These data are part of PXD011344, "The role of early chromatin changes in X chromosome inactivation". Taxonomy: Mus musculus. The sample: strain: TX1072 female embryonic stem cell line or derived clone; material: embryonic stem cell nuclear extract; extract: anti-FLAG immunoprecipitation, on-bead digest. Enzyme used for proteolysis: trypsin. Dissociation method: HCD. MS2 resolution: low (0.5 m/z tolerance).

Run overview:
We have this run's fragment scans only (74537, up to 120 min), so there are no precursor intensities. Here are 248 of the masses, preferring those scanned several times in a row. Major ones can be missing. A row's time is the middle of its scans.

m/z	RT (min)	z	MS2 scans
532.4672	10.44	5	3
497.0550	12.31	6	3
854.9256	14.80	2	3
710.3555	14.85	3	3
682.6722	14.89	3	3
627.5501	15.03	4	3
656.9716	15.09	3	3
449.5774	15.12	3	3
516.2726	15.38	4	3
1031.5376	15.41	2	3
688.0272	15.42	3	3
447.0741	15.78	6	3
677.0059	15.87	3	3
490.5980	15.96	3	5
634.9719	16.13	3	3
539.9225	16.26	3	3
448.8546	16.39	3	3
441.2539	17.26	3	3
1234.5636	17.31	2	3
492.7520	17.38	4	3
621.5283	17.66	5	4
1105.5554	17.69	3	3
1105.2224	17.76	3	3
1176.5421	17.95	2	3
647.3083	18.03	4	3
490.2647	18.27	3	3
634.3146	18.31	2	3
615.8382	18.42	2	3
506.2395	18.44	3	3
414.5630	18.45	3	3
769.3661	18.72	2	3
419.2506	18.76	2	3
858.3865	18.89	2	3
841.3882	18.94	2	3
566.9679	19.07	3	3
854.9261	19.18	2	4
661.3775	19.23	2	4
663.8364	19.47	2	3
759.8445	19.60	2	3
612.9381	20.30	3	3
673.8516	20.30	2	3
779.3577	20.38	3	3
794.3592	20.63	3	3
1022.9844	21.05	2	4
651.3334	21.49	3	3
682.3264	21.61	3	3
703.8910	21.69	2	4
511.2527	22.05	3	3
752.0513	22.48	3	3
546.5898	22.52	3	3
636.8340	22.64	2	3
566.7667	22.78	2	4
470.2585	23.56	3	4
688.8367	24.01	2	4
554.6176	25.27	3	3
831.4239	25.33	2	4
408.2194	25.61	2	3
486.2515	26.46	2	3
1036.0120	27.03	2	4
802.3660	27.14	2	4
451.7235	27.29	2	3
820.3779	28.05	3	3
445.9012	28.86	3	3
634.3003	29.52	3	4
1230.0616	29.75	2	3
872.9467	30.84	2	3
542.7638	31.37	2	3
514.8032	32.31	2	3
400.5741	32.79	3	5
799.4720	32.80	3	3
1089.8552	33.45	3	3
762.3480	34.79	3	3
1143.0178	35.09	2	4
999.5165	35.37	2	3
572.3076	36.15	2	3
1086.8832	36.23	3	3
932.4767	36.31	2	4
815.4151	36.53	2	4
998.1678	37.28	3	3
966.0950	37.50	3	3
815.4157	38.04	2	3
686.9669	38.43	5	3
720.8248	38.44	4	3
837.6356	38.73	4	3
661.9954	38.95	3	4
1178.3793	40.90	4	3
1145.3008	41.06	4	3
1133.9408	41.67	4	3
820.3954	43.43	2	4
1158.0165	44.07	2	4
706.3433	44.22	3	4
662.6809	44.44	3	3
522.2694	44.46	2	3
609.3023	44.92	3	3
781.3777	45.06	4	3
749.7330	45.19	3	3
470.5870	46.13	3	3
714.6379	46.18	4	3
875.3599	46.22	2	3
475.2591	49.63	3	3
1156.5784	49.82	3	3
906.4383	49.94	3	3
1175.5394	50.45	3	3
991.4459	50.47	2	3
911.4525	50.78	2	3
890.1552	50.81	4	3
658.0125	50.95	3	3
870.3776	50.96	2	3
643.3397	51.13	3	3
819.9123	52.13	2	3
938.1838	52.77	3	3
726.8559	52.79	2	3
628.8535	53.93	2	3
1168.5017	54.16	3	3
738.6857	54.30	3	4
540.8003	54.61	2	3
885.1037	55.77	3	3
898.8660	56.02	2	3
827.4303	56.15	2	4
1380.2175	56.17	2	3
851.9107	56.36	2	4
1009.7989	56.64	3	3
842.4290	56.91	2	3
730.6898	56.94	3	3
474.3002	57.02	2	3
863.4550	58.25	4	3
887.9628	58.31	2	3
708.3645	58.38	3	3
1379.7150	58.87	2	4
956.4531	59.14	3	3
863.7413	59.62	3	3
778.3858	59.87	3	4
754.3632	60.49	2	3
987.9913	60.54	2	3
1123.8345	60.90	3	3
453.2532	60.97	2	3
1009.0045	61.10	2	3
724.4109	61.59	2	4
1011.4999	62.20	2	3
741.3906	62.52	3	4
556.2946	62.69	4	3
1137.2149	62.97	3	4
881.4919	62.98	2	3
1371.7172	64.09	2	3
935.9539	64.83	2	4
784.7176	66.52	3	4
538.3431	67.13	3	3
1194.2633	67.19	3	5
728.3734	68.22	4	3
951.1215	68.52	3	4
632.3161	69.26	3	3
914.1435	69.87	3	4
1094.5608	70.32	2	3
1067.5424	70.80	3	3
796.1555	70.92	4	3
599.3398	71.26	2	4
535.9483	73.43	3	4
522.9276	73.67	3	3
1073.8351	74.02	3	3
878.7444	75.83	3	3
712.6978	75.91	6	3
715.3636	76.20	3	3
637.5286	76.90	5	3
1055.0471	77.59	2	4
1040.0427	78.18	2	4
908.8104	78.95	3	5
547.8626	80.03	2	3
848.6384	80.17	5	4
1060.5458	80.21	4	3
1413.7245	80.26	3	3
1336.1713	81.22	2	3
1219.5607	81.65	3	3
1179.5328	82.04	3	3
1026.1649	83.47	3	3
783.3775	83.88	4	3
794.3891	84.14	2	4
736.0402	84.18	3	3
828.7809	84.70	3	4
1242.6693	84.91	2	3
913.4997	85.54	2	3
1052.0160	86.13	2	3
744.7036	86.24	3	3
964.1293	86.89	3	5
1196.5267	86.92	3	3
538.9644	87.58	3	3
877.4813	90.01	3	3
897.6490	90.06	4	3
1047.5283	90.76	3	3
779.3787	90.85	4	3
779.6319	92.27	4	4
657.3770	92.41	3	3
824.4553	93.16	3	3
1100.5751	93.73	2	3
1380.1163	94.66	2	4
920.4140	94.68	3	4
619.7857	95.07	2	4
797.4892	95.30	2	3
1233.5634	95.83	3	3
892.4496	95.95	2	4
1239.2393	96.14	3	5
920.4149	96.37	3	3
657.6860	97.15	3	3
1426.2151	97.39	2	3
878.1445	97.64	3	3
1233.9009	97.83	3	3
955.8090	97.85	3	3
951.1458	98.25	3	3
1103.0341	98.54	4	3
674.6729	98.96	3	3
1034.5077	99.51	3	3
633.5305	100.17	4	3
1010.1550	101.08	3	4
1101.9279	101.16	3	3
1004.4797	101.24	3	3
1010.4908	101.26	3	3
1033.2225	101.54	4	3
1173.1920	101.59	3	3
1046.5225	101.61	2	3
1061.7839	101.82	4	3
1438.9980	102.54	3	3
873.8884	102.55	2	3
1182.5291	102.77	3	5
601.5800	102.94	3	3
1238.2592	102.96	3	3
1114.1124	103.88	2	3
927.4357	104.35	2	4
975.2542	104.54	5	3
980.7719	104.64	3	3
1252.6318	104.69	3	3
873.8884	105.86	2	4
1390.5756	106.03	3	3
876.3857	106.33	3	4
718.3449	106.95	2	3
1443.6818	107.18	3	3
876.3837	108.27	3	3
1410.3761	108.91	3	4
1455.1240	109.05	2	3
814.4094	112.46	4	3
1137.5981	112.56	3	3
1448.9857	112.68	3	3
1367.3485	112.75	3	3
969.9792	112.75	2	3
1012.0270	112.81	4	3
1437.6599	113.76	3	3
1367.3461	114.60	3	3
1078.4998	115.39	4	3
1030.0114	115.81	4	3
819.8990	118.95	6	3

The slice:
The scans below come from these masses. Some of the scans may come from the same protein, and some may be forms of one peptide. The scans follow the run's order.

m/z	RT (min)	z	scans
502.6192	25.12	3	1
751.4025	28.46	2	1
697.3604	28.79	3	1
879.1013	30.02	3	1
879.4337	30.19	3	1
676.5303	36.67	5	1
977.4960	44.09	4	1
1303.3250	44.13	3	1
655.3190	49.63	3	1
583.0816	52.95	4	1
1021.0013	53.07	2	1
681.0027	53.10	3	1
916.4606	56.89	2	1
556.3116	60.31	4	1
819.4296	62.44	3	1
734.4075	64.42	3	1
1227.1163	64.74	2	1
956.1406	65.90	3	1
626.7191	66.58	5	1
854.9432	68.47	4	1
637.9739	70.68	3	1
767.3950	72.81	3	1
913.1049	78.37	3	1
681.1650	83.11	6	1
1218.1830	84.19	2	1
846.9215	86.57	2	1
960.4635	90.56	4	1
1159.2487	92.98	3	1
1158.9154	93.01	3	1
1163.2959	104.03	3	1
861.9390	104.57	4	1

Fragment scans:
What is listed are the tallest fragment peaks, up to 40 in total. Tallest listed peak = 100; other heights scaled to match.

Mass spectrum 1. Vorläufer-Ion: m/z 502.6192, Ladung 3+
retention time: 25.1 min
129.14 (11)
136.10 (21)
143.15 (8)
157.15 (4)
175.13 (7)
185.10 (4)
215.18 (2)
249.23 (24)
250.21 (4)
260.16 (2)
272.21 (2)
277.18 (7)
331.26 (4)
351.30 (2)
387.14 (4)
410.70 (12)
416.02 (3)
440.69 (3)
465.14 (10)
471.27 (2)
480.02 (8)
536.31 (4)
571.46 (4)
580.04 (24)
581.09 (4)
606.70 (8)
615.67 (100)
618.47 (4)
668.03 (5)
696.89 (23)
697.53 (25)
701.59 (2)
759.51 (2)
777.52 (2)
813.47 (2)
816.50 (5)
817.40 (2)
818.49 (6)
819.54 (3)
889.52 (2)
Explained peaks:
175.13 → y1
331.26 → y2
701.59 → y6
351.30 → y6++
416.02 → y7++
480.02 → y8++
536.31 → y9++
580.04 → y10++
615.67 → y11++
410.70 → y11+++
696.89 → y12++
465.14 → y12+++
277.18 → b2
157.15 → y1-H2O
813.47 → y7-NH3
249.23 → a2
136.10 → Imm-Y
Candidates, best first:
1. LYASLKELAGERR (prob. 99%)

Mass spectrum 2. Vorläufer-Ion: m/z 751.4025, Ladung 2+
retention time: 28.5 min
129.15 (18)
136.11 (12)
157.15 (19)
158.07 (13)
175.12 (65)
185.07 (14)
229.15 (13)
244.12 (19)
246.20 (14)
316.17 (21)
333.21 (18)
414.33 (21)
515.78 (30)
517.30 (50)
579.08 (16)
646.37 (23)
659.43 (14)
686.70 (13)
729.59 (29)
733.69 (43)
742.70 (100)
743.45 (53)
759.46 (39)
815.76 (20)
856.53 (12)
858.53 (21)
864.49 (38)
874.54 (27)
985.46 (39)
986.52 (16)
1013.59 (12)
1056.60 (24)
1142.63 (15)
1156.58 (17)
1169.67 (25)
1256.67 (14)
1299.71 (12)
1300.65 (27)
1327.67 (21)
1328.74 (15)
Explained peaks:
175.12 → y1
246.20 → y2
333.21 → y3
517.30 → y5
646.37 → y6
759.46 → y7
874.54 → y8
515.78 → y9++
659.43 → y12++
185.07 → b2
856.53 → b8
985.46 → b9
1056.60 → b10
1169.67 → b11
1256.67 → b12
1327.67 → b13
229.15 → y2-NH3
316.17 → y3-NH3
1013.59 → y9-NH3
1142.63 → y10-NH3
1300.65 → y12-NH3
157.15 → a2 or y1-H2O
1299.71 → y12-H2O or a13
742.70 → p-H2O++
986.52 → b9 13C
1328.74 → b13 13C
Candidates, best first:
1. LAGTERDLEAISAR (prob. 99%)

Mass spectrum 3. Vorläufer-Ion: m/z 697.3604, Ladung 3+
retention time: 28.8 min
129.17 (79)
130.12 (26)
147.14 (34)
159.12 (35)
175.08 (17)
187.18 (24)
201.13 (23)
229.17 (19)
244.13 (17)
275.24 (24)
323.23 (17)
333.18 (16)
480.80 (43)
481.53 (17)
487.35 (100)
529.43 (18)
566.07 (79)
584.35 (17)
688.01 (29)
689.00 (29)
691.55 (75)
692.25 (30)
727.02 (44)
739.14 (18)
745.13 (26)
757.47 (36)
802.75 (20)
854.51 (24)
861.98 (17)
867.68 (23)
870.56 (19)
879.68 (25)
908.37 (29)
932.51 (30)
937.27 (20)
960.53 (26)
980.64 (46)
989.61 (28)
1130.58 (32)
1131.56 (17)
Explained peaks:
147.14 → y1
333.18 → y2
932.51 → y8
1130.58 → y10
566.07 → y10++
727.02 → y13++
960.53 → b9
480.80 → b9++
745.13 → b14++
879.68 → b17++
129.17 → y1-H2O
584.35 → y5-H2O
757.47 → b7-H2O
870.56 → b17-H2O++
529.43 → b10++ or b15+++
691.55 → p-H2O+++
159.12 → Imm-W
1131.56 → y10 13C
Candidates, best first:
1. [Gln->pyro-Glu]-QGLLDKHGKPTDNTPATWK (prob. 90%)

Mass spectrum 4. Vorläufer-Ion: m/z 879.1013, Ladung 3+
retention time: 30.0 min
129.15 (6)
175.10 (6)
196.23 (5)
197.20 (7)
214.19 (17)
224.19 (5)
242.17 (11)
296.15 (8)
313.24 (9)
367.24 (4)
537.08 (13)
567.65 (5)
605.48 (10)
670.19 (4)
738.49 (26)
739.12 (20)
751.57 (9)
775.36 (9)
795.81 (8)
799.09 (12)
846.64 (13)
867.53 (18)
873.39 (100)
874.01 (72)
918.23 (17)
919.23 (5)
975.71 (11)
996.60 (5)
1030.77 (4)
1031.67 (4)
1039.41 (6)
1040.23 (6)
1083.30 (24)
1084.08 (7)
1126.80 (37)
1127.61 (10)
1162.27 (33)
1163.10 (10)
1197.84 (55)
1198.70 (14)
Explained peaks:
175.10 → y1
846.64 → y7
537.08 → y9++
605.48 → y10++
670.19 → y11++
738.49 → y12++
795.81 → y13++
918.23 → y15++
1039.41 → y17++
1083.30 → y18++
1126.80 → y19++
751.57 → y19+++
1162.27 → y20++
775.36 → y20+++
1197.84 → y21++
799.09 → y21+++
242.17 → b2
313.24 → b3
1030.77 → y17-H2O++
224.19 → b2-H2O
296.15 → b3-NH3
367.24 → b4-NH3
214.19 → a2
975.71 → y8 or y16++
873.39 → p-H2O+++
Candidates, best first:
1. QLAASSQDMIDHEHPESTRLTIR (prob. 99%)

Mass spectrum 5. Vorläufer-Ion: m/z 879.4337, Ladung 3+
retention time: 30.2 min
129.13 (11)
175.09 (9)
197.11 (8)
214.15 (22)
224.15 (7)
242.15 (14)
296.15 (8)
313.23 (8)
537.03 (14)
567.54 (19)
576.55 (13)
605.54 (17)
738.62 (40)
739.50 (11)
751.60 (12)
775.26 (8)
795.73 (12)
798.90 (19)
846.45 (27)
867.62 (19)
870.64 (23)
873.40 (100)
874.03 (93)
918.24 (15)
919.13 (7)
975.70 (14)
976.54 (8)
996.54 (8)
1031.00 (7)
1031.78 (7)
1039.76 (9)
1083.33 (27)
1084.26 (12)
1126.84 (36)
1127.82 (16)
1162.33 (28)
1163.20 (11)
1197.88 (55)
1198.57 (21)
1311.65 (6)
Explained peaks:
175.09 → y1
846.45 → y7
537.03 → y9++
605.54 → y10++
738.62 → y12++
795.73 → y13++
918.24 → y15++
1039.76 → y17++
1083.33 → y18++
1126.84 → y19++
751.60 → y19+++
1162.33 → y20++
775.26 → y20+++
1197.88 → y21++
798.90 → y21+++
242.15 → b2
313.23 → b3
224.15 → b2-H2O
296.15 → b3-NH3
214.15 → a2
975.70 → y8 or y16++
873.40 → p-H2O+++
Candidates, best first:
1. QLAASSQDMIDHEHPESTRLTIR isolated at M+1 (prob. 80%)
2. QLAASSQ[Deamidated]DMIDHEHPESTRLTIR (prob. 5%)
A deamidated peptide is hard to tell from a heavier isotope of the unmodified one.

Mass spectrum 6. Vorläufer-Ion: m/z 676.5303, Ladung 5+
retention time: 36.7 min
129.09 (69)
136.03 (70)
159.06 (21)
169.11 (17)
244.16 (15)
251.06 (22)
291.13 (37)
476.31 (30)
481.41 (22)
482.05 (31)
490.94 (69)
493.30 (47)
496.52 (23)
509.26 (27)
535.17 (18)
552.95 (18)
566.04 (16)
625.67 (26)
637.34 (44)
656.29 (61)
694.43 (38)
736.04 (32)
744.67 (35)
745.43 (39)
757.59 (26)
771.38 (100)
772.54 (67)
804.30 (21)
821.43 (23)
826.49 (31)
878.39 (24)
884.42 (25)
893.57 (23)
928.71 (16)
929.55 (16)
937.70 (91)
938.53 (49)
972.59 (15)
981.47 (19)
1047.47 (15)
Explained peaks:
291.13 → y3
493.30 → y5
656.29 → y6
771.38 → y7
884.42 → y8
1047.47 → y9
937.70 → y16++
625.67 → y16+++
535.17 → b15+++
981.47 → b18++
129.09 → y1-H2O
169.11 → b2-NH3
509.26 → b5-H2O
637.34 → b6-H2O
821.43 → a8
136.03 → Imm-Y
159.06 → Imm-W
Candidates, best first:
1. QGLLDKHGKPTDNTPATWKQDYIDYSDSGK (prob. 90%)

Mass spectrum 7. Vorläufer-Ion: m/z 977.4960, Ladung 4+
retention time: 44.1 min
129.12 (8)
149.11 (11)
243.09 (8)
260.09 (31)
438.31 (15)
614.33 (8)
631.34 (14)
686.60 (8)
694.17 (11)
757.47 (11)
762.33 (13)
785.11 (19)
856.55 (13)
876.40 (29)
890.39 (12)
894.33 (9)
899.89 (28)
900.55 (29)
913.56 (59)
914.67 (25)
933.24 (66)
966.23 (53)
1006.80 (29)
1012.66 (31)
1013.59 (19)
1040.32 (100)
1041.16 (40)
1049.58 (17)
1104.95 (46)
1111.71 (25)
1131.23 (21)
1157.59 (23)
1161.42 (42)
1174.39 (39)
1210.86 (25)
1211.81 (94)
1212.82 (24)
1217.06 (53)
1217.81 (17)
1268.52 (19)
Explained peaks:
438.31 → y4
757.47 → y6
856.55 → y7
913.56 → y8
1012.66 → y9
1111.71 → y10
1210.86 → y11
1040.32 → y18++
1104.95 → y19++
1161.42 → y20++
1211.81 → y21++
1268.52 → y22++
1006.80 → y26+++
1049.58 → y27+++
1131.23 → y29+++
1174.39 → y30+++
1217.06 → y31+++
260.09 → b2
631.34 → b5
762.33 → b6
890.39 → b7
876.40 → b21+++
899.89 → b22+++
933.24 → b23+++
966.23 → b24+++
1157.59 → b29+++
129.12 → y1-H2O
243.09 → b2-NH3
914.67 → y8 13C
1013.59 → y9 13C
Candidates, best first:
1. MQQENMKPQEQLTLEPYERDHAVVVGVYRPPPK (prob. 99%)

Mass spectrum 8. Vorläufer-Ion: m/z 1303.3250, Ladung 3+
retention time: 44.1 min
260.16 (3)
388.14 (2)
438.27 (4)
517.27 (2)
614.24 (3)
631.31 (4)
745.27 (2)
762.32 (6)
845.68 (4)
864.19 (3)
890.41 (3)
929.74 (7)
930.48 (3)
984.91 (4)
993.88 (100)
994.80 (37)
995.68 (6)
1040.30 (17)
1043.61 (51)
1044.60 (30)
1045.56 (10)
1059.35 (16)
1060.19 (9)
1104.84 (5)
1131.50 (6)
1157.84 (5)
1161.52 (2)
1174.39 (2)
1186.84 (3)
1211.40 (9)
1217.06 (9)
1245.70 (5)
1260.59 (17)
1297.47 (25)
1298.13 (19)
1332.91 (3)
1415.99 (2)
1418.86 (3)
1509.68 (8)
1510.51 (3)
Explained peaks:
438.27 → y4
1418.86 → y13
845.68 → y15++
1040.30 → y18++
1104.84 → y19++
1161.52 → y20++
1509.68 → y26++
1217.06 → y31+++
260.16 → b2
388.14 → b3
517.27 → b4
631.31 → b5
762.32 → b6
890.41 → b7
614.24 → b5-NH3
745.27 → b6-NH3
1043.61 → y27-H2O+++ or y27-NH3+++
1211.40 → y21++ or y31-NH3+++
Candidates, best first:
1. MQQENMKPQEQLTLEPYERDHAVVVGVYRPPPK isolated at M+1 (prob. 55%)
2. MQQENMKPQ[Deamidated]EQLTLEPYERDHAVVVGVYRPPPK (prob. 15%)
3. MQQENMKPQEQ[Deamidated]LTLEPYERDHAVVVGVYRPPPK (prob. 10%)
4. MQQENMKPQEQLTLEPYER[Deamidated]DHAVVVGVYRPPPK (prob. 5%)

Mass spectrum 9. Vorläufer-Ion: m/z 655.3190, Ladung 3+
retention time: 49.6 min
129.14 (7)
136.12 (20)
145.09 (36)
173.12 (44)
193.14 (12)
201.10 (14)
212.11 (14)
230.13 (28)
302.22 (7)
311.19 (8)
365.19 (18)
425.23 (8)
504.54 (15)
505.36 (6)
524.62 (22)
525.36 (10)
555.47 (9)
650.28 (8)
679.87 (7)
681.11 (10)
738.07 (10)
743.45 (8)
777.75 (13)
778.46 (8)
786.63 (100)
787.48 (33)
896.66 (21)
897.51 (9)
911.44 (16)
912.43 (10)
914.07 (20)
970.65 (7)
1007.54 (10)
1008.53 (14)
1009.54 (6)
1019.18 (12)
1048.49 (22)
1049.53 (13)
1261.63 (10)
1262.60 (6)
Explained peaks:
650.28 → y5
911.44 → y7
1048.49 → y8
1261.63 → y10
681.11 → y11++
738.07 → y12++
786.63 → y13++
896.66 → y15++
173.12 → b2
230.13 → b3
212.11 → b3-H2O
145.09 → a2
365.19 → a4
524.62 → y8++ or y13+++
136.12 → Imm-Y
912.43 → y7 13C
1049.53 → y8 13C
1262.60 → y10 13C
Candidates, best first:
1. TAGYPNVNVHNFTTSWR (prob. 99%)

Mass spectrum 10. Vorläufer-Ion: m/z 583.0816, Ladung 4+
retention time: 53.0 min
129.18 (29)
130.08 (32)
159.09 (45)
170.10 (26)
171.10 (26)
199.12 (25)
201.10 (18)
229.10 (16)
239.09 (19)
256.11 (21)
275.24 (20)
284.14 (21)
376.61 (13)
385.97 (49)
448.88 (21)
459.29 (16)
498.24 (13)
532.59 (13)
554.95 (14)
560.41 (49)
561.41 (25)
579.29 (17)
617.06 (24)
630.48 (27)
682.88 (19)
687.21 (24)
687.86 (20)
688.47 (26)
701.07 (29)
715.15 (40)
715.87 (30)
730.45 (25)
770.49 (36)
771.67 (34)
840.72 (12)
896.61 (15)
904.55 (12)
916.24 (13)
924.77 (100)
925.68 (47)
Explained peaks:
275.24 → y2
459.29 → y4
560.41 → y5
770.49 → y7
385.97 → y7++
840.72 → y16++
924.77 → y18++
617.06 → y18+++
682.88 → y20+++
284.14 → b2
579.29 → b5
256.11 → a2
159.09 → Imm-W
Candidates, best first:
1. WPPTPAPRPSTSLGNPLTALKK (prob. 90%)

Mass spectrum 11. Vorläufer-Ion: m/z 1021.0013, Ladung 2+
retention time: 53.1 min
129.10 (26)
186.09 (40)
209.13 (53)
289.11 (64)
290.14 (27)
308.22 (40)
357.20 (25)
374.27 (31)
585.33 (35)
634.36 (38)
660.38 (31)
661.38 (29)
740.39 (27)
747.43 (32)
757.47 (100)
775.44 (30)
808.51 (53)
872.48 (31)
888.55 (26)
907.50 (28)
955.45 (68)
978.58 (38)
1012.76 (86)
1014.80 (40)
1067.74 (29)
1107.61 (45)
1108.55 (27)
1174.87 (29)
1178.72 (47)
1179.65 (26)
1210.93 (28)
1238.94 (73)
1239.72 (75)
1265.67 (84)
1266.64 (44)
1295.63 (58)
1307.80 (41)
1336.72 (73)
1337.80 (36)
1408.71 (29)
Explained peaks:
374.27 → y3
661.38 → y6
808.51 → y7
907.50 → y8
978.58 → y9
1107.61 → y10
1178.72 → y11
1265.67 → y12
1336.72 → y13
186.09 → b2
289.11 → b3
129.10 → y1-H2O
357.20 → y3-NH3
1108.55 → y10 13C
1179.65 → y11 13C
1266.64 → y12 13C
1337.80 → y13 13C
Candidates, best first:
1. ANCIDSTASAEAVFASEVKK (prob. 99%)

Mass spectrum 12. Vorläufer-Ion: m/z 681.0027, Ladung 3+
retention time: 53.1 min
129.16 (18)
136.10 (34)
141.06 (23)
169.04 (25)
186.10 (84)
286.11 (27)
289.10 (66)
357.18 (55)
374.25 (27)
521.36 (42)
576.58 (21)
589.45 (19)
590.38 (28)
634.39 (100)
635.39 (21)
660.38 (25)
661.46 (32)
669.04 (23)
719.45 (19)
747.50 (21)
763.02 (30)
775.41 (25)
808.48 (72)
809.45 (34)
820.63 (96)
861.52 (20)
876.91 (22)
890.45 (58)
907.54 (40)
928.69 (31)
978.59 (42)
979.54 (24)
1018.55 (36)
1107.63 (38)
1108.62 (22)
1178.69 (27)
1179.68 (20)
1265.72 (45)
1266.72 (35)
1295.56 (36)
Same neutral mass as scan 11, at another charge and at about the same time. Recurring here: scan 11's y3, y6, y7, y8, y9, y10, y11 and y12.
Explained peaks:
374.25 → y3
590.38 → y5
661.46 → y6
808.48 → y7
907.54 → y8
978.59 → y9
1107.63 → y10
1178.69 → y11
1265.72 → y12
669.04 → y13++
719.45 → y14++
763.02 → y15++
820.63 → y16++
876.91 → y17++
928.69 → y18++
186.10 → b2
289.10 → b3
129.16 → y1-H2O
169.04 → b2-NH3
809.45 → y7 13C
979.54 → y9 13C
1108.62 → y10 13C
1179.68 → y11 13C
1266.72 → y12 13C
Candidates, best first:
1. ANCIDSTASAEAVFASEVKK (prob. 99%)

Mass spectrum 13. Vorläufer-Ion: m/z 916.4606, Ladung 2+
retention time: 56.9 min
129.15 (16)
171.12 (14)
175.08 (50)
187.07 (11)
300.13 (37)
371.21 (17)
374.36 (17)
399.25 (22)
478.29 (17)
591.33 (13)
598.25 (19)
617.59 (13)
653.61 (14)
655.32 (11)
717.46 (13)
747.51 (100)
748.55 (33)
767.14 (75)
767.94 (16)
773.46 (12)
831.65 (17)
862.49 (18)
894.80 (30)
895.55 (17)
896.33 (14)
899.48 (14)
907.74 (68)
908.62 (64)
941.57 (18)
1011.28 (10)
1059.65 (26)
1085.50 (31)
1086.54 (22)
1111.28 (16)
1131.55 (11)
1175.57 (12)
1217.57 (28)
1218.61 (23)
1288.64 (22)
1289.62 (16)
Explained peaks:
175.08 → y1
478.29 → y4
747.51 → y6
862.49 → y7
653.61 → y11++
717.46 → y12++
767.14 → y13++
831.65 → y14++
171.12 → b2
300.13 → b3
399.25 → b4
598.25 → b6
655.32 → b7
1085.50 → b10
1217.57 → y10-NH3
1288.64 → y11-NH3
371.21 → a4
907.74 → p-H2O++
748.55 → y6 13C
1086.54 → b10 13C
1218.61 → y10-NH3 13C
1289.62 → y11-NH3 13C
Candidates, best first:
1. LGEVQAGWEDLRATMR (prob. 99%)

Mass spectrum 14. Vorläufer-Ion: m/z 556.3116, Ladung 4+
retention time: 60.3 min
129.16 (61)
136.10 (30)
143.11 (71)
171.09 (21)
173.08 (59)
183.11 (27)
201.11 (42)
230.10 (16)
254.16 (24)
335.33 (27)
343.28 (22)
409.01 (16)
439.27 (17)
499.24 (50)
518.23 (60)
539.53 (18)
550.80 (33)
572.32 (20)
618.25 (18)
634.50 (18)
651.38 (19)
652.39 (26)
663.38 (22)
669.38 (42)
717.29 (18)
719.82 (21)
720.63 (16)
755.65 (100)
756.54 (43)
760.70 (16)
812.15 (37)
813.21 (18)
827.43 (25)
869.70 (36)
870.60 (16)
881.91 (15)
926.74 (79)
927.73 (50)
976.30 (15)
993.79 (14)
Explained peaks:
572.32 → y5
669.38 → y6
335.33 → y6++
827.43 → y8
719.82 → y13++
755.65 → y14++
812.15 → y15++
869.70 → y16++
926.74 → y17++
618.25 → y17+++
976.30 → y18++
201.11 → b2
634.50 → b12++
652.39 → y6-NH3
183.11 → b2-H2O
254.16 → b3-H2O
173.08 → a2
343.28 → a4
651.38 → y6-H2O or y18+++
Candidates, best first:
1. VTAVNDIAEQLLKASPPGKDR (prob. 99%)

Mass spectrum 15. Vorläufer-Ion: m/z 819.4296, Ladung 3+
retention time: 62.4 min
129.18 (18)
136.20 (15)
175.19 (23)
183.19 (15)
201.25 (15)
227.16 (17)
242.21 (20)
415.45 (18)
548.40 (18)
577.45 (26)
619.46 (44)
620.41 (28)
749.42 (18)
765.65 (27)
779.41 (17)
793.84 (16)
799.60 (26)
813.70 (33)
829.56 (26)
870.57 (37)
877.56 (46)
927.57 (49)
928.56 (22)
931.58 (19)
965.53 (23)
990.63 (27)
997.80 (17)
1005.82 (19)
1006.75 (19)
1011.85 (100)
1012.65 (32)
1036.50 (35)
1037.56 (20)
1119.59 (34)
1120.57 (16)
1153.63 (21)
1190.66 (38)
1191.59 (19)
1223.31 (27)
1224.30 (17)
Explained peaks:
175.19 → y1
620.41 → y4
749.42 → y5
877.56 → y6
990.63 → y7
1119.59 → y8
1190.66 → y9
765.65 → y12++
793.84 → y13++
829.56 → y14++
1036.50 → y19++
799.60 → b8
870.57 → b9
927.57 → b10
1153.63 → b12
577.45 → b12++
813.70 → p-H2O+++
928.56 → b10 13C
1120.57 → y8 13C
1191.59 → y9 13C
Candidates, best first:
1. QRTLGTAAAGPELAELQEMWKR (prob. 99%)

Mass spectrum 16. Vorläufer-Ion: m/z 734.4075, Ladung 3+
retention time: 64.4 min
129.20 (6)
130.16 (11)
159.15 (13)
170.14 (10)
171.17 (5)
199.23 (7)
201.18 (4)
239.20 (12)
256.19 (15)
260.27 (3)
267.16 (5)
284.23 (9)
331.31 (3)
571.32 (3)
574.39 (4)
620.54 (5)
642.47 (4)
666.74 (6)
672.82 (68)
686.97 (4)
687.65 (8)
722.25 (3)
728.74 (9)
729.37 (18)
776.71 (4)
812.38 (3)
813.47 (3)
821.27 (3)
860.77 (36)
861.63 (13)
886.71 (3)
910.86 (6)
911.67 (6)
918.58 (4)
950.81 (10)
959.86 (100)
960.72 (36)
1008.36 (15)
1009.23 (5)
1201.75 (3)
Compared with scan 10, the neutral mass is about 128.10 Da lighter. Recurring here: scan 10's b2. Moved by the same mass, divided by the ion's charge: scan 10's y4 to 331.31 (y3 here), y7 to 642.47 (y6 here), y16++ to 776.71 (y15++ here), y18++ to 860.77 (y17++ here).
Explained peaks:
260.27 → y2
331.31 → y3
642.47 → y6
813.47 → y8
1201.75 → y12
776.71 → y15++
860.77 → y17++
959.86 → y19++
1008.36 → y20++
672.82 → y20+++
284.23 → b2
129.20 → y1-H2O
130.16 → y1-NH3
950.81 → y19-H2O++
729.37 → b7-H2O
256.19 → a2
728.74 → p-H2O+++
159.15 → Imm-W
Candidates, best first:
1. WPPTPAPRPSTSLGNPLTALK (prob. 99%)

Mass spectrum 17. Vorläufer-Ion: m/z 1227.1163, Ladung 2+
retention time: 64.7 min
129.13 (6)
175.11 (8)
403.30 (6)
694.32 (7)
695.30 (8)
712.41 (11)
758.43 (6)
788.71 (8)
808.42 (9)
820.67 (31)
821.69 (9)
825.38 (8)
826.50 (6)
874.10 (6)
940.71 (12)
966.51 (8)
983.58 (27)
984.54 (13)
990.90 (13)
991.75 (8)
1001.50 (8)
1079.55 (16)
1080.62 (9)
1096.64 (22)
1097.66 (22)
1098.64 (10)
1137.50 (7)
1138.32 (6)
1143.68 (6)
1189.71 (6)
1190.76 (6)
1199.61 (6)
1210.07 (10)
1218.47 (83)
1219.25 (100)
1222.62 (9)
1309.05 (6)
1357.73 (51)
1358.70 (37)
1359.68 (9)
Explained peaks:
175.11 → y1
403.30 → y3
758.43 → y7
1097.66 → y10
1357.73 → y12
990.90 → y18++
712.41 → b6
825.38 → b7
1096.64 → b10
694.32 → b6-H2O
695.30 → b6-NH3
808.42 → b7-NH3
966.51 → b9-NH3
1079.55 → b10-NH3
983.58 → b9 or y9
1218.47 → p-H2O++
826.50 → b7 13C
1098.64 → y10 13C
1358.70 → y12 13C
Candidates, best first:
1. QMDVTHLTGLPYNPQGQGIVER (prob. 90%)

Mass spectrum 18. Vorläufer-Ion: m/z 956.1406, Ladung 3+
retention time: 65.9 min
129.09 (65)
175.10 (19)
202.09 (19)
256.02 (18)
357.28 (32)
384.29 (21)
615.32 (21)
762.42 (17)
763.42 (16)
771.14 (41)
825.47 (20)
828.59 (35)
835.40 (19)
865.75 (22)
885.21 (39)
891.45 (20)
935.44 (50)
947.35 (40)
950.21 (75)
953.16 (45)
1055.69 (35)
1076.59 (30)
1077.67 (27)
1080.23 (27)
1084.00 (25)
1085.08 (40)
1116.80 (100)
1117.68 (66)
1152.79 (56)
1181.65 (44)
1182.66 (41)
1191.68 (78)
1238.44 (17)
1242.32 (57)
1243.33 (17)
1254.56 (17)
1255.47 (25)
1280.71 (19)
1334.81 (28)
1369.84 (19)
Explained peaks:
175.10 → y1
1254.56 → y10
891.45 → y14++
1055.69 → y17++
865.75 → y22+++
384.29 → b4
1280.71 → b23++
615.32 → a7 or b17+++
825.47 → b9-H2O or y13-H2O++
950.21 → p-H2O+++
Candidates, best first:
1. KAALTSALSIQNYHLECTETQAWMR isolated at M+1 (prob. 65%)

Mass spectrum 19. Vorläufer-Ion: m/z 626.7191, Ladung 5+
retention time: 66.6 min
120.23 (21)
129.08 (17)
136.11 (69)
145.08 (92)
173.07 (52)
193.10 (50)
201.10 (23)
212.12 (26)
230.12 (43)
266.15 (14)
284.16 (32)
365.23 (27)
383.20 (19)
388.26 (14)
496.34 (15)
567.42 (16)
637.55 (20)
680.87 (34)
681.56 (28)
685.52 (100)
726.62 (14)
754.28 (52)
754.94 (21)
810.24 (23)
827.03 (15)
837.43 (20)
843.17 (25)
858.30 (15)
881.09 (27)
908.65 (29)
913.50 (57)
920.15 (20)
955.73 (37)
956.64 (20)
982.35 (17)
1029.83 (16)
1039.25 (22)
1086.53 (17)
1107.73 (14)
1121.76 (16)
Explained peaks:
284.16 → y2
383.20 → y3
496.34 → y4
567.42 → y5
681.56 → y6
858.30 → y15++
908.65 → y16++
982.35 → y17++
1039.25 → y18++
1107.73 → y19++
843.17 → y22+++
881.09 → y23+++
913.50 → y24+++
173.07 → b2
230.12 → b3
129.08 → y1-H2O
266.15 → y2-H2O
212.12 → b3-H2O
145.08 → a2
365.23 → y3-H2O or a4
120.23 → Imm-F
136.11 → Imm-Y
Candidates, best first:
1. TAGYPNVNVHNFTTSWRDGLAFNAIVHK (prob. 99%)

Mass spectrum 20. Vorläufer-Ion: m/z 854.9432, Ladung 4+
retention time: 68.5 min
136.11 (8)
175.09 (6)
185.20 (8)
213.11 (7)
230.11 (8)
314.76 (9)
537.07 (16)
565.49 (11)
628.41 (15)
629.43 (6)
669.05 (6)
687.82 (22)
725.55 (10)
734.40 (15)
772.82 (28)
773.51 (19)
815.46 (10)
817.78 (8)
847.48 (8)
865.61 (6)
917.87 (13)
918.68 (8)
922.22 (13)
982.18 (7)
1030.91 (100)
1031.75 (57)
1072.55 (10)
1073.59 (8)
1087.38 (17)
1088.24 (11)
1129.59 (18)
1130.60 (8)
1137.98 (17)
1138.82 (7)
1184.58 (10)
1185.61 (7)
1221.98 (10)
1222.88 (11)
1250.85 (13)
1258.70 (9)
Explained peaks:
175.09 → y1
669.05 → y12++
817.78 → y15++
917.87 → y17++
982.18 → y18++
1030.91 → y19++
687.82 → y19+++
1087.38 → y20++
1137.98 → y21++
1221.98 → y23++
230.11 → b2
213.11 → b2-NH3
725.55 → y13++ or y20+++
Candidates, best first:
1. TQTAVASEEGPATLPEAEALLAQHAALRGEVER isolated at M+1 (prob. 35%)

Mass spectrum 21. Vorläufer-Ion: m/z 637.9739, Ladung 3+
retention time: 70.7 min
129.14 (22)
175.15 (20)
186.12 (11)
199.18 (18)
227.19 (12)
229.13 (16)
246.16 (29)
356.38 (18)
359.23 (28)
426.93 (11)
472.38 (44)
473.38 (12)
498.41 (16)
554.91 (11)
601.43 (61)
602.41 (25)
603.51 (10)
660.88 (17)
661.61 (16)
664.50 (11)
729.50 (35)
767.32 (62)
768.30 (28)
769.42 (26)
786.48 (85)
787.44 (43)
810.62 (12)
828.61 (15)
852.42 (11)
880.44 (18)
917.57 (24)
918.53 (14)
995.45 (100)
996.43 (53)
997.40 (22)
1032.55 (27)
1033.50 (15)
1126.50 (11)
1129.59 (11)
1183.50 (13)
Explained peaks:
175.15 → y1
246.16 → y2
359.23 → y3
472.38 → y4
601.43 → y5
729.50 → y6
786.48 → y7
917.57 → y8
1032.55 → y9
767.32 → b7
880.44 → b8
995.45 → b9
498.41 → b9++
1126.50 → b10
1183.50 → b11
229.13 → y2-NH3
554.91 → b10-H2O++
473.38 → y4 13C
602.41 → y5 13C
768.30 → b7 13C
787.44 → y7 13C
918.53 → y8 13C
996.43 → b9 13C
1033.50 → y9 13C
Candidates, best first:
1. ADRFSSCIDMGQELLAR (prob. 99%)

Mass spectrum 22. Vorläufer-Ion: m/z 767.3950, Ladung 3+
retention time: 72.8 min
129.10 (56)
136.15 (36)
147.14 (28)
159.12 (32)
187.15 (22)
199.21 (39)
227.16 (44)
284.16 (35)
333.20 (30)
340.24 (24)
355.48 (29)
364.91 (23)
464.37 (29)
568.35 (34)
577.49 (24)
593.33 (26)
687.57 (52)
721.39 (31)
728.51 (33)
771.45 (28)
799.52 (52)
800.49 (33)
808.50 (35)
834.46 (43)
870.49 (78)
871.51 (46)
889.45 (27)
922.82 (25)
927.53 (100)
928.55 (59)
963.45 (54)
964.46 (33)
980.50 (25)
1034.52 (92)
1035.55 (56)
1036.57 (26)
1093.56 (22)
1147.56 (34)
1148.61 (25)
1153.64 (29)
Relative to scan 15, the neutral mass is about 156.10 Da lighter. The peaks in common include that scan's b8, b9, b10, b12 and b12++. Moved by the same mass: that scan's y5 to 593.33 (y4 here), y6 to 721.39 (y5 here), y7 to 834.46 (y6 here), y8 to 963.45 (y7 here), y9 to 1034.52 (y8 here).
Explained peaks:
147.14 → y1
333.20 → y2
593.33 → y4
721.39 → y5
834.46 → y6
963.45 → y7
1034.52 → y8
1147.56 → y9
687.57 → y11++
728.51 → b7
364.91 → b7++
799.52 → b8
870.49 → b9
927.53 → b10
1153.64 → b12
577.49 → b12++
129.10 → y1-H2O
568.35 → b12-H2O++
771.45 → a8
464.37 → b10++ or y3
159.12 → Imm-W
800.49 → b8 13C
871.51 → b9 13C
928.55 → b10 13C
964.46 → y7 13C
1035.55 → y8 13C
1148.61 → y9 13C
Candidates, best first:
1. QRTLGTAAAGPELAELQEMWK (prob. 98%)

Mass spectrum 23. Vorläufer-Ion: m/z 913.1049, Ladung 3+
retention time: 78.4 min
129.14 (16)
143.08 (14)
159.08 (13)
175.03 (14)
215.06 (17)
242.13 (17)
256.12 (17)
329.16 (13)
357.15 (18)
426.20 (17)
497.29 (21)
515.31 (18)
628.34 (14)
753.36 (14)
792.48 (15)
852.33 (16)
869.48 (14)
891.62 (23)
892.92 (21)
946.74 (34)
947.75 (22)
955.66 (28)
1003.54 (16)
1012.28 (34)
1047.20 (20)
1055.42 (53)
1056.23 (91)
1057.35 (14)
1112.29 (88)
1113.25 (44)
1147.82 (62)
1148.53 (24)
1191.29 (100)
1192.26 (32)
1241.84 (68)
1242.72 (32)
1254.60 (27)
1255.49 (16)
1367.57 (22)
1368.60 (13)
Explained peaks:
175.03 → y1
792.48 → y6
1254.60 → y10
1367.57 → y11
891.62 → y14++
955.66 → y15++
1012.28 → y16++
1055.42 → y17++
1112.29 → y18++
1147.82 → y19++
1191.29 → y20++
1241.84 → y21++
143.08 → b2
256.12 → b3
357.15 → b4
515.31 → b6
628.34 → b7
426.20 → b5-H2O
497.29 → b6-H2O
329.16 → a4
159.08 → Imm-W
1255.49 → y10 13C
1368.60 → y11 13C
Candidates, best first:
1. AALTSALSIQNYHLECTETQAWMR (prob. 99%)

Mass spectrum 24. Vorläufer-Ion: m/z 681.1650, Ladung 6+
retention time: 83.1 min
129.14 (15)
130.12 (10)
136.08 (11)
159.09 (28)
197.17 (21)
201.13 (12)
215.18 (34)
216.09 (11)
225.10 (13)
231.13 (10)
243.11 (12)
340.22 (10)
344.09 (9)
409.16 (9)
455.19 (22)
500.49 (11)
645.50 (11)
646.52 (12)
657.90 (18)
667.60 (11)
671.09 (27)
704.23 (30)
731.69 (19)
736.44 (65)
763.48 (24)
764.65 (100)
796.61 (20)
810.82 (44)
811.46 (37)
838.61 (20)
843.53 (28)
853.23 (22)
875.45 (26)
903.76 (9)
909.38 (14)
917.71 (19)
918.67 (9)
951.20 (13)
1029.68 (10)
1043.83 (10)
Explained peaks:
763.48 → y6
500.49 → y8++
646.52 → y10++
796.61 → y13++
853.23 → y14++
917.71 → y15++
243.11 → b2
129.14 → y1-H2O
225.10 → b2-H2O
340.22 → b3-H2O
455.19 → b4-H2O
215.18 → a2
1029.68 → y17++ or b8
136.08 → Imm-Y
159.09 → Imm-W
Candidates, best first:
1. ELDDLEQWIQEREVVAASHELGQDYEHVTMLRDK (prob. 90%)

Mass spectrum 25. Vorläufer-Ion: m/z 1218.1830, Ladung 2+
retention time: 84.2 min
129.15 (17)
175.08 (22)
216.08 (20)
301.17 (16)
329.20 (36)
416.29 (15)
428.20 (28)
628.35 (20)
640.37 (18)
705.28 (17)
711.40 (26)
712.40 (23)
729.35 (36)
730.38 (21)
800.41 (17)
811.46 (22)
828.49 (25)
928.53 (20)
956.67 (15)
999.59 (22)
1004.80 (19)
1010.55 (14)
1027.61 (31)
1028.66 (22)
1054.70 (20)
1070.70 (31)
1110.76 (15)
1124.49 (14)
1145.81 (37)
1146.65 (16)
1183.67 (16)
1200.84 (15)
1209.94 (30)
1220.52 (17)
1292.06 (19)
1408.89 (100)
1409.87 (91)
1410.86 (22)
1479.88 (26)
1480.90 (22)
Explained peaks:
175.08 → y1
416.29 → y3
928.53 → y8
999.59 → y9
1070.70 → y10
1183.67 → y11
1408.89 → y13
1479.88 → y14
1004.80 → y19++
1110.76 → y21++
216.08 → b2
329.20 → b3
428.20 → b4
729.35 → b7
828.49 → b8
956.67 → b9
1027.61 → b10
1124.49 → b11
640.37 → b6-H2O
711.40 → b7-H2O
811.46 → b8-NH3
1010.55 → b10-NH3
301.17 → a3
800.41 → a8
730.38 → b7 13C
1028.66 → b10 13C
1409.87 → y13 13C
1480.90 → y14 13C
Candidates, best first:
1. NTLVTEAVQAPQLAAEAVNVIKR (prob. 99%)

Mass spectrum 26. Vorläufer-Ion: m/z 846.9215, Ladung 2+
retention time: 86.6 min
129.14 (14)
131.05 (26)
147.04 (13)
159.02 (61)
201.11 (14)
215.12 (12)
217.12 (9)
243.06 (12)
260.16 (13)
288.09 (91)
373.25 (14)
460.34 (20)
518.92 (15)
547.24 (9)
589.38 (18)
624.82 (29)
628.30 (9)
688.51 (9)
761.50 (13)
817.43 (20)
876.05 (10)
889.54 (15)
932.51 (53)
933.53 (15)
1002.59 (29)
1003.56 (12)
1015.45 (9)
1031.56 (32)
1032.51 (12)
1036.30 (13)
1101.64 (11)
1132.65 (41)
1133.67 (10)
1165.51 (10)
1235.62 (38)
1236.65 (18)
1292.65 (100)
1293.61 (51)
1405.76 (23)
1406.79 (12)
Explained peaks:
147.04 → y1
373.25 → y3
460.34 → y4
589.38 → y5
688.51 → y6
817.43 → y7
932.51 → y8
1031.56 → y9
1132.65 → y10
1235.62 → y11
1292.65 → y12
1405.76 → y13
159.02 → b2
288.09 → b3
129.14 → y1-H2O
131.05 → a2
260.16 → y2 or a3
933.53 → y8 13C
1032.51 → y9 13C
1133.67 → y10 13C
1236.65 → y11 13C
1293.61 → y12 13C
1406.79 → y13 13C
Candidates, best first:
1. SAELGCTVDEVESLIK (prob. 99%)

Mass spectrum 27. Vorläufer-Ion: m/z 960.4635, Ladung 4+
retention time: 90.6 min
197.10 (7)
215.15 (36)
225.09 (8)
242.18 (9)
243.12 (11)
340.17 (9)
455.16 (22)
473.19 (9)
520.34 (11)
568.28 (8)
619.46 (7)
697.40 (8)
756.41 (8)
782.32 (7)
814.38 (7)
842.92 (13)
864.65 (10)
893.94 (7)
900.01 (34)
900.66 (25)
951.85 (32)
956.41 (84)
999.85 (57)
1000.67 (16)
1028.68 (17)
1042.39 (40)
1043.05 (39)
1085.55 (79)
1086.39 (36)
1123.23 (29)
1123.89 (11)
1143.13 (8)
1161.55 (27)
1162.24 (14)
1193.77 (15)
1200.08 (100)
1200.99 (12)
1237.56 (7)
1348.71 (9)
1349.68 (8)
Explained peaks:
520.34 → y4
619.46 → y5
756.41 → y6
1348.71 → y11
864.65 → y14++
814.38 → y21+++
900.01 → y23+++
999.85 → y25+++
1042.39 → y26+++
1085.55 → y27+++
1123.23 → y28+++
1161.55 → y29+++
243.12 → b2
473.19 → b4
842.92 → b13++
893.94 → y23-H2O+++
1193.77 → y30-H2O+++
225.09 → b2-H2O
340.17 → b3-H2O
455.16 → b4-H2O
568.28 → b5-H2O
697.40 → b6-H2O
215.15 → a2
1028.68 → y18++ or b26+++
1349.68 → y11 13C
Candidates, best first:
1. ELDDLEQWIQEREVVAASHELGQDYEHVTMLR (prob. 90%)

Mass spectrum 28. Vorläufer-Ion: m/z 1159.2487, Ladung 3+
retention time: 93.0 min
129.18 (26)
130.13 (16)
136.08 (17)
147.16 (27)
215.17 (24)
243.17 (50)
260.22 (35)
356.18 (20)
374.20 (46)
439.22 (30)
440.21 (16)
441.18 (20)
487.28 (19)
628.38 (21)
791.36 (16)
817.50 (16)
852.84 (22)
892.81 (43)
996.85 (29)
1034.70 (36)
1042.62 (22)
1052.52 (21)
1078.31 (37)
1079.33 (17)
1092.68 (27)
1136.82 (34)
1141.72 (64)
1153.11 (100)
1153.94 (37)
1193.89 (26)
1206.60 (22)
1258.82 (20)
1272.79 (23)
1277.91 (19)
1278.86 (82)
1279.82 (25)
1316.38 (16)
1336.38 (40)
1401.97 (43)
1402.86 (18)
Explained peaks:
147.16 → y1
260.22 → y2
892.81 → y16++
1193.89 → y21++
1278.86 → y23++
852.84 → y23+++
1336.38 → y24++
1401.97 → y25++
1034.70 → y27+++
1078.31 → y28+++
243.17 → b2
374.20 → b3
487.28 → b4
1272.79 → b21++
129.18 → y1-H2O
356.18 → b3-H2O
215.17 → a2
1153.11 → p-H2O+++
Candidates, best first:
1. ELMLWMDGIN[Deamidated]LQMDAQERPRDVSSADLVIK isolated at M+1 (prob. 45%)
2. ELMLWMDGINLQMDAQ[Deamidated]ERPRDVSSADLVIK isolated at M+1 (prob. 25%)
3. ELMLWMDGINLQ[Deamidated]MDAQERPRDVSSADLVIK isolated at M+1 (prob. 10%)

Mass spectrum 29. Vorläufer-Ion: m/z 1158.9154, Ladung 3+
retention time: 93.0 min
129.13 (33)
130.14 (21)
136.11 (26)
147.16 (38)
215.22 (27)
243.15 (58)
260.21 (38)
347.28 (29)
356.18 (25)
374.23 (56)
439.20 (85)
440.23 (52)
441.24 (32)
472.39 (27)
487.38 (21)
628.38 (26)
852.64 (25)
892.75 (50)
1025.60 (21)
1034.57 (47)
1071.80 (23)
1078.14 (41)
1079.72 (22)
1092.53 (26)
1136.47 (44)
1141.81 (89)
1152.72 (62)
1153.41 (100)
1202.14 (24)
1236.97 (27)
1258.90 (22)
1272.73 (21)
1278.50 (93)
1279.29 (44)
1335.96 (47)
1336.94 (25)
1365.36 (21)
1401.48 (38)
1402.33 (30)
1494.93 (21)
Explained peaks:
147.16 → y1
260.21 → y2
472.39 → y4
892.75 → y16++
1079.72 → y19++
1278.50 → y23++
852.64 → y23+++
1335.96 → y24++
1401.48 → y25++
1034.57 → y27+++
1078.14 → y28+++
243.15 → b2
374.23 → b3
487.38 → b4
1365.36 → b23++
129.13 → y1-H2O
356.18 → b3-H2O
215.22 → a2
1136.47 → b19++ or y20++
1152.72 → p-H2O+++
Candidates, best first:
1. ELMLWMDGINLQMDAQERPRDVSSADLVIK isolated at M+1 (prob. 60%)
2. ELMLWMDGIN[Deamidated]LQMDAQERPRDVSSADLVIK (prob. 20%)
3. ELMLWMDGINLQMDAQ[Deamidated]ERPRDVSSADLVIK (prob. 5%)
A deamidated peptide is hard to tell from a heavier isotope of the unmodified one.

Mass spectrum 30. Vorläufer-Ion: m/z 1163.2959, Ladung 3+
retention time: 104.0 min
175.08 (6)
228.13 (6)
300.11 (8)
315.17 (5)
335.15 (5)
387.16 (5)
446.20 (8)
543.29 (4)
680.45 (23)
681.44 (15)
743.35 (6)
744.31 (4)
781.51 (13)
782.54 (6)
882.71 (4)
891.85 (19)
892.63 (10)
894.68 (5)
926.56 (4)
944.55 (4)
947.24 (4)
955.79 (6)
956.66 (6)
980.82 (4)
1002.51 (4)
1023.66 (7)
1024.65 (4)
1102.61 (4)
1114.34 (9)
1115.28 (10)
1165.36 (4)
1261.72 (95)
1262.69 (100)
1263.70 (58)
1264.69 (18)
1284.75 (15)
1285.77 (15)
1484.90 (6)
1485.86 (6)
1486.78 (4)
Explained peaks: -
Candidates, best first: no confident match

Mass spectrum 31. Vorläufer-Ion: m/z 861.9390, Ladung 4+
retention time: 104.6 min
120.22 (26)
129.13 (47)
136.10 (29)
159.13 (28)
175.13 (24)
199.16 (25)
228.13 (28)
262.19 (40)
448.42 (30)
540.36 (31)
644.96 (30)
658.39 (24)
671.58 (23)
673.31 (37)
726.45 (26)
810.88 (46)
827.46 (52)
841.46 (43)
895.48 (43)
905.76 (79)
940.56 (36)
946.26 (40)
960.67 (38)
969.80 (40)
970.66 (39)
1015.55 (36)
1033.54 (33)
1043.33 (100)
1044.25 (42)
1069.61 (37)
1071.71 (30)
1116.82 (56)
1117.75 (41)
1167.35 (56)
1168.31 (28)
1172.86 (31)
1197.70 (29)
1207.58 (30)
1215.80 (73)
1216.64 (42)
Explained peaks:
175.13 → y1
262.19 → y2
540.36 → y4
726.45 → y6
827.46 → y7
940.56 → y8
1069.61 → y9
1197.70 → y10
905.76 → y15++
969.80 → y16++
1043.33 → y17++
1116.82 → y18++
1167.35 → y19++
1215.80 → y20++
810.88 → y20+++
228.13 → b2
673.31 → b6
841.46 → b8
1015.55 → b10
120.22 → Imm-F
136.10 → Imm-Y
159.13 → Imm-W
Candidates, best first:
1. VKESQTPASSPTFFQAELWIKELTSVYDSR (prob. 99%)

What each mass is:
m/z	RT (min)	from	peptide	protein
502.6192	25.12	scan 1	LYASLKELAGERR	Sptbn2
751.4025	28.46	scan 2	LAGTERDLEAISAR	Sptbn2
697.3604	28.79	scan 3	[Gln->pyro-Glu]-QGLLDKHGKPTDNTPATWK	Dkc1
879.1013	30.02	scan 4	QLAASSQDMIDHEHPESTRLTIR	Sptbn2
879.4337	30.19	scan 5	QLAASSQDMIDHEHPESTRLTIR isolated at M+1 (uncertain)	Sptbn2
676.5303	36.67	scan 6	QGLLDKHGKPTDNTPATWKQDYIDYSDSGK	Dkc1
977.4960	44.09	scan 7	MQQENMKPQEQLTLEPYERDHAVVVGVYRPPPK	Fbl
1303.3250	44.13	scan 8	MQQENMKPQEQLTLEPYERDHAVVVGVYRPPPK isolated at M+1 (modification uncertain)	Fbl
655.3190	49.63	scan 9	TAGYPNVNVHNFTTSWR	Sptbn2
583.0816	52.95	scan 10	WPPTPAPRPSTSLGNPLTALKK	Shkbp1
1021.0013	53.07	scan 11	ANCIDSTASAEAVFASEVKK	Fbl
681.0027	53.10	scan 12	ANCIDSTASAEAVFASEVKK	Fbl
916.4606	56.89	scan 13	LGEVQAGWEDLRATMR	Sptbn2
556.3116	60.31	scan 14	VTAVNDIAEQLLKASPPGKDR	Sptbn2
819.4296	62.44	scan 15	QRTLGTAAAGPELAELQEMWKR	Sptbn2
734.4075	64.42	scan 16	WPPTPAPRPSTSLGNPLTALK	Shkbp1
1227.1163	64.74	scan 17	QMDVTHLTGLPYNPQGQGIVER	gag-pol
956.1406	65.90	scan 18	KAALTSALSIQNYHLECTETQAWMR isolated at M+1 (uncertain)	Sptbn2, if the peptide is right
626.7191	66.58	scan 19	TAGYPNVNVHNFTTSWRDGLAFNAIVHK	Sptbn2
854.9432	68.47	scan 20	TQTAVASEEGPATLPEAEALLAQHAALRGEVER isolated at M+1 (only a guess)	Sptbn2, if the peptide is right
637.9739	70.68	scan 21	ADRFSSCIDMGQELLAR	Sptbn2
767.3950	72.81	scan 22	QRTLGTAAAGPELAELQEMWK	Sptbn2
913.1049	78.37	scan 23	AALTSALSIQNYHLECTETQAWMR	Sptbn2
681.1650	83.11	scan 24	ELDDLEQWIQEREVVAASHELGQDYEHVTMLRDK	Sptbn2
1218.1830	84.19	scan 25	NTLVTEAVQAPQLAAEAVNVIKR	Dkc1
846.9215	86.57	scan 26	SAELGCTVDEVESLIK	Sptbn2
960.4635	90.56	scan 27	ELDDLEQWIQEREVVAASHELGQDYEHVTMLR	Sptbn2
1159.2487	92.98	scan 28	ELMLWMDGIN[Deamidated]LQMDAQERPRDVSSADLVIK isolated at M+1 (uncertain)	Sptbn2
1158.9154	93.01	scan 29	ELMLWMDGINLQMDAQERPRDVSSADLVIK isolated at M+1 (uncertain)	Sptbn2
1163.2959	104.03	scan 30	unknown	-
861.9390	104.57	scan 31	VKESQTPASSPTFFQAELWIKELTSVYDSR	Senp1

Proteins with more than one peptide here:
- Scans 1, 2, 4, 5, 9, 13, 14, 15, 19, 21, 22, 23, 24, 26, 27, 28 and 29: 15 peptides of Spectrin beta chain (Sptbn2, Q68FG2). These scans cover residues 190-217, 908-928, 952-975, 1001-1014, 1040-1055, 1551-1572, 1646-1668, 1675-1687, 1702-1735, 1918-1947, 1960-1976 and 2038-2053 of its 2388 residues. Scans 18 and 20 may belong here too.
- Scans 3, 6 and 25: 3 peptides of H/ACA ribonucleoprotein complex subunit DKC1 (Dkc1, Q9ESX5). These scans cover residues 395-447 of its 509 residues.
- Scans 7, 8, 11 and 12: 2 peptides of rRNA 2'-O-methyltransferase fibrillarin (Fbl, P35550). These scans cover residues 272-324 of its 327 residues.
- Scans 10 and 16: 2 peptides of SH3KBP1-binding protein 1 (Shkbp1, Q6P7W2). These scans cover residues 676-697 of its 704 residues.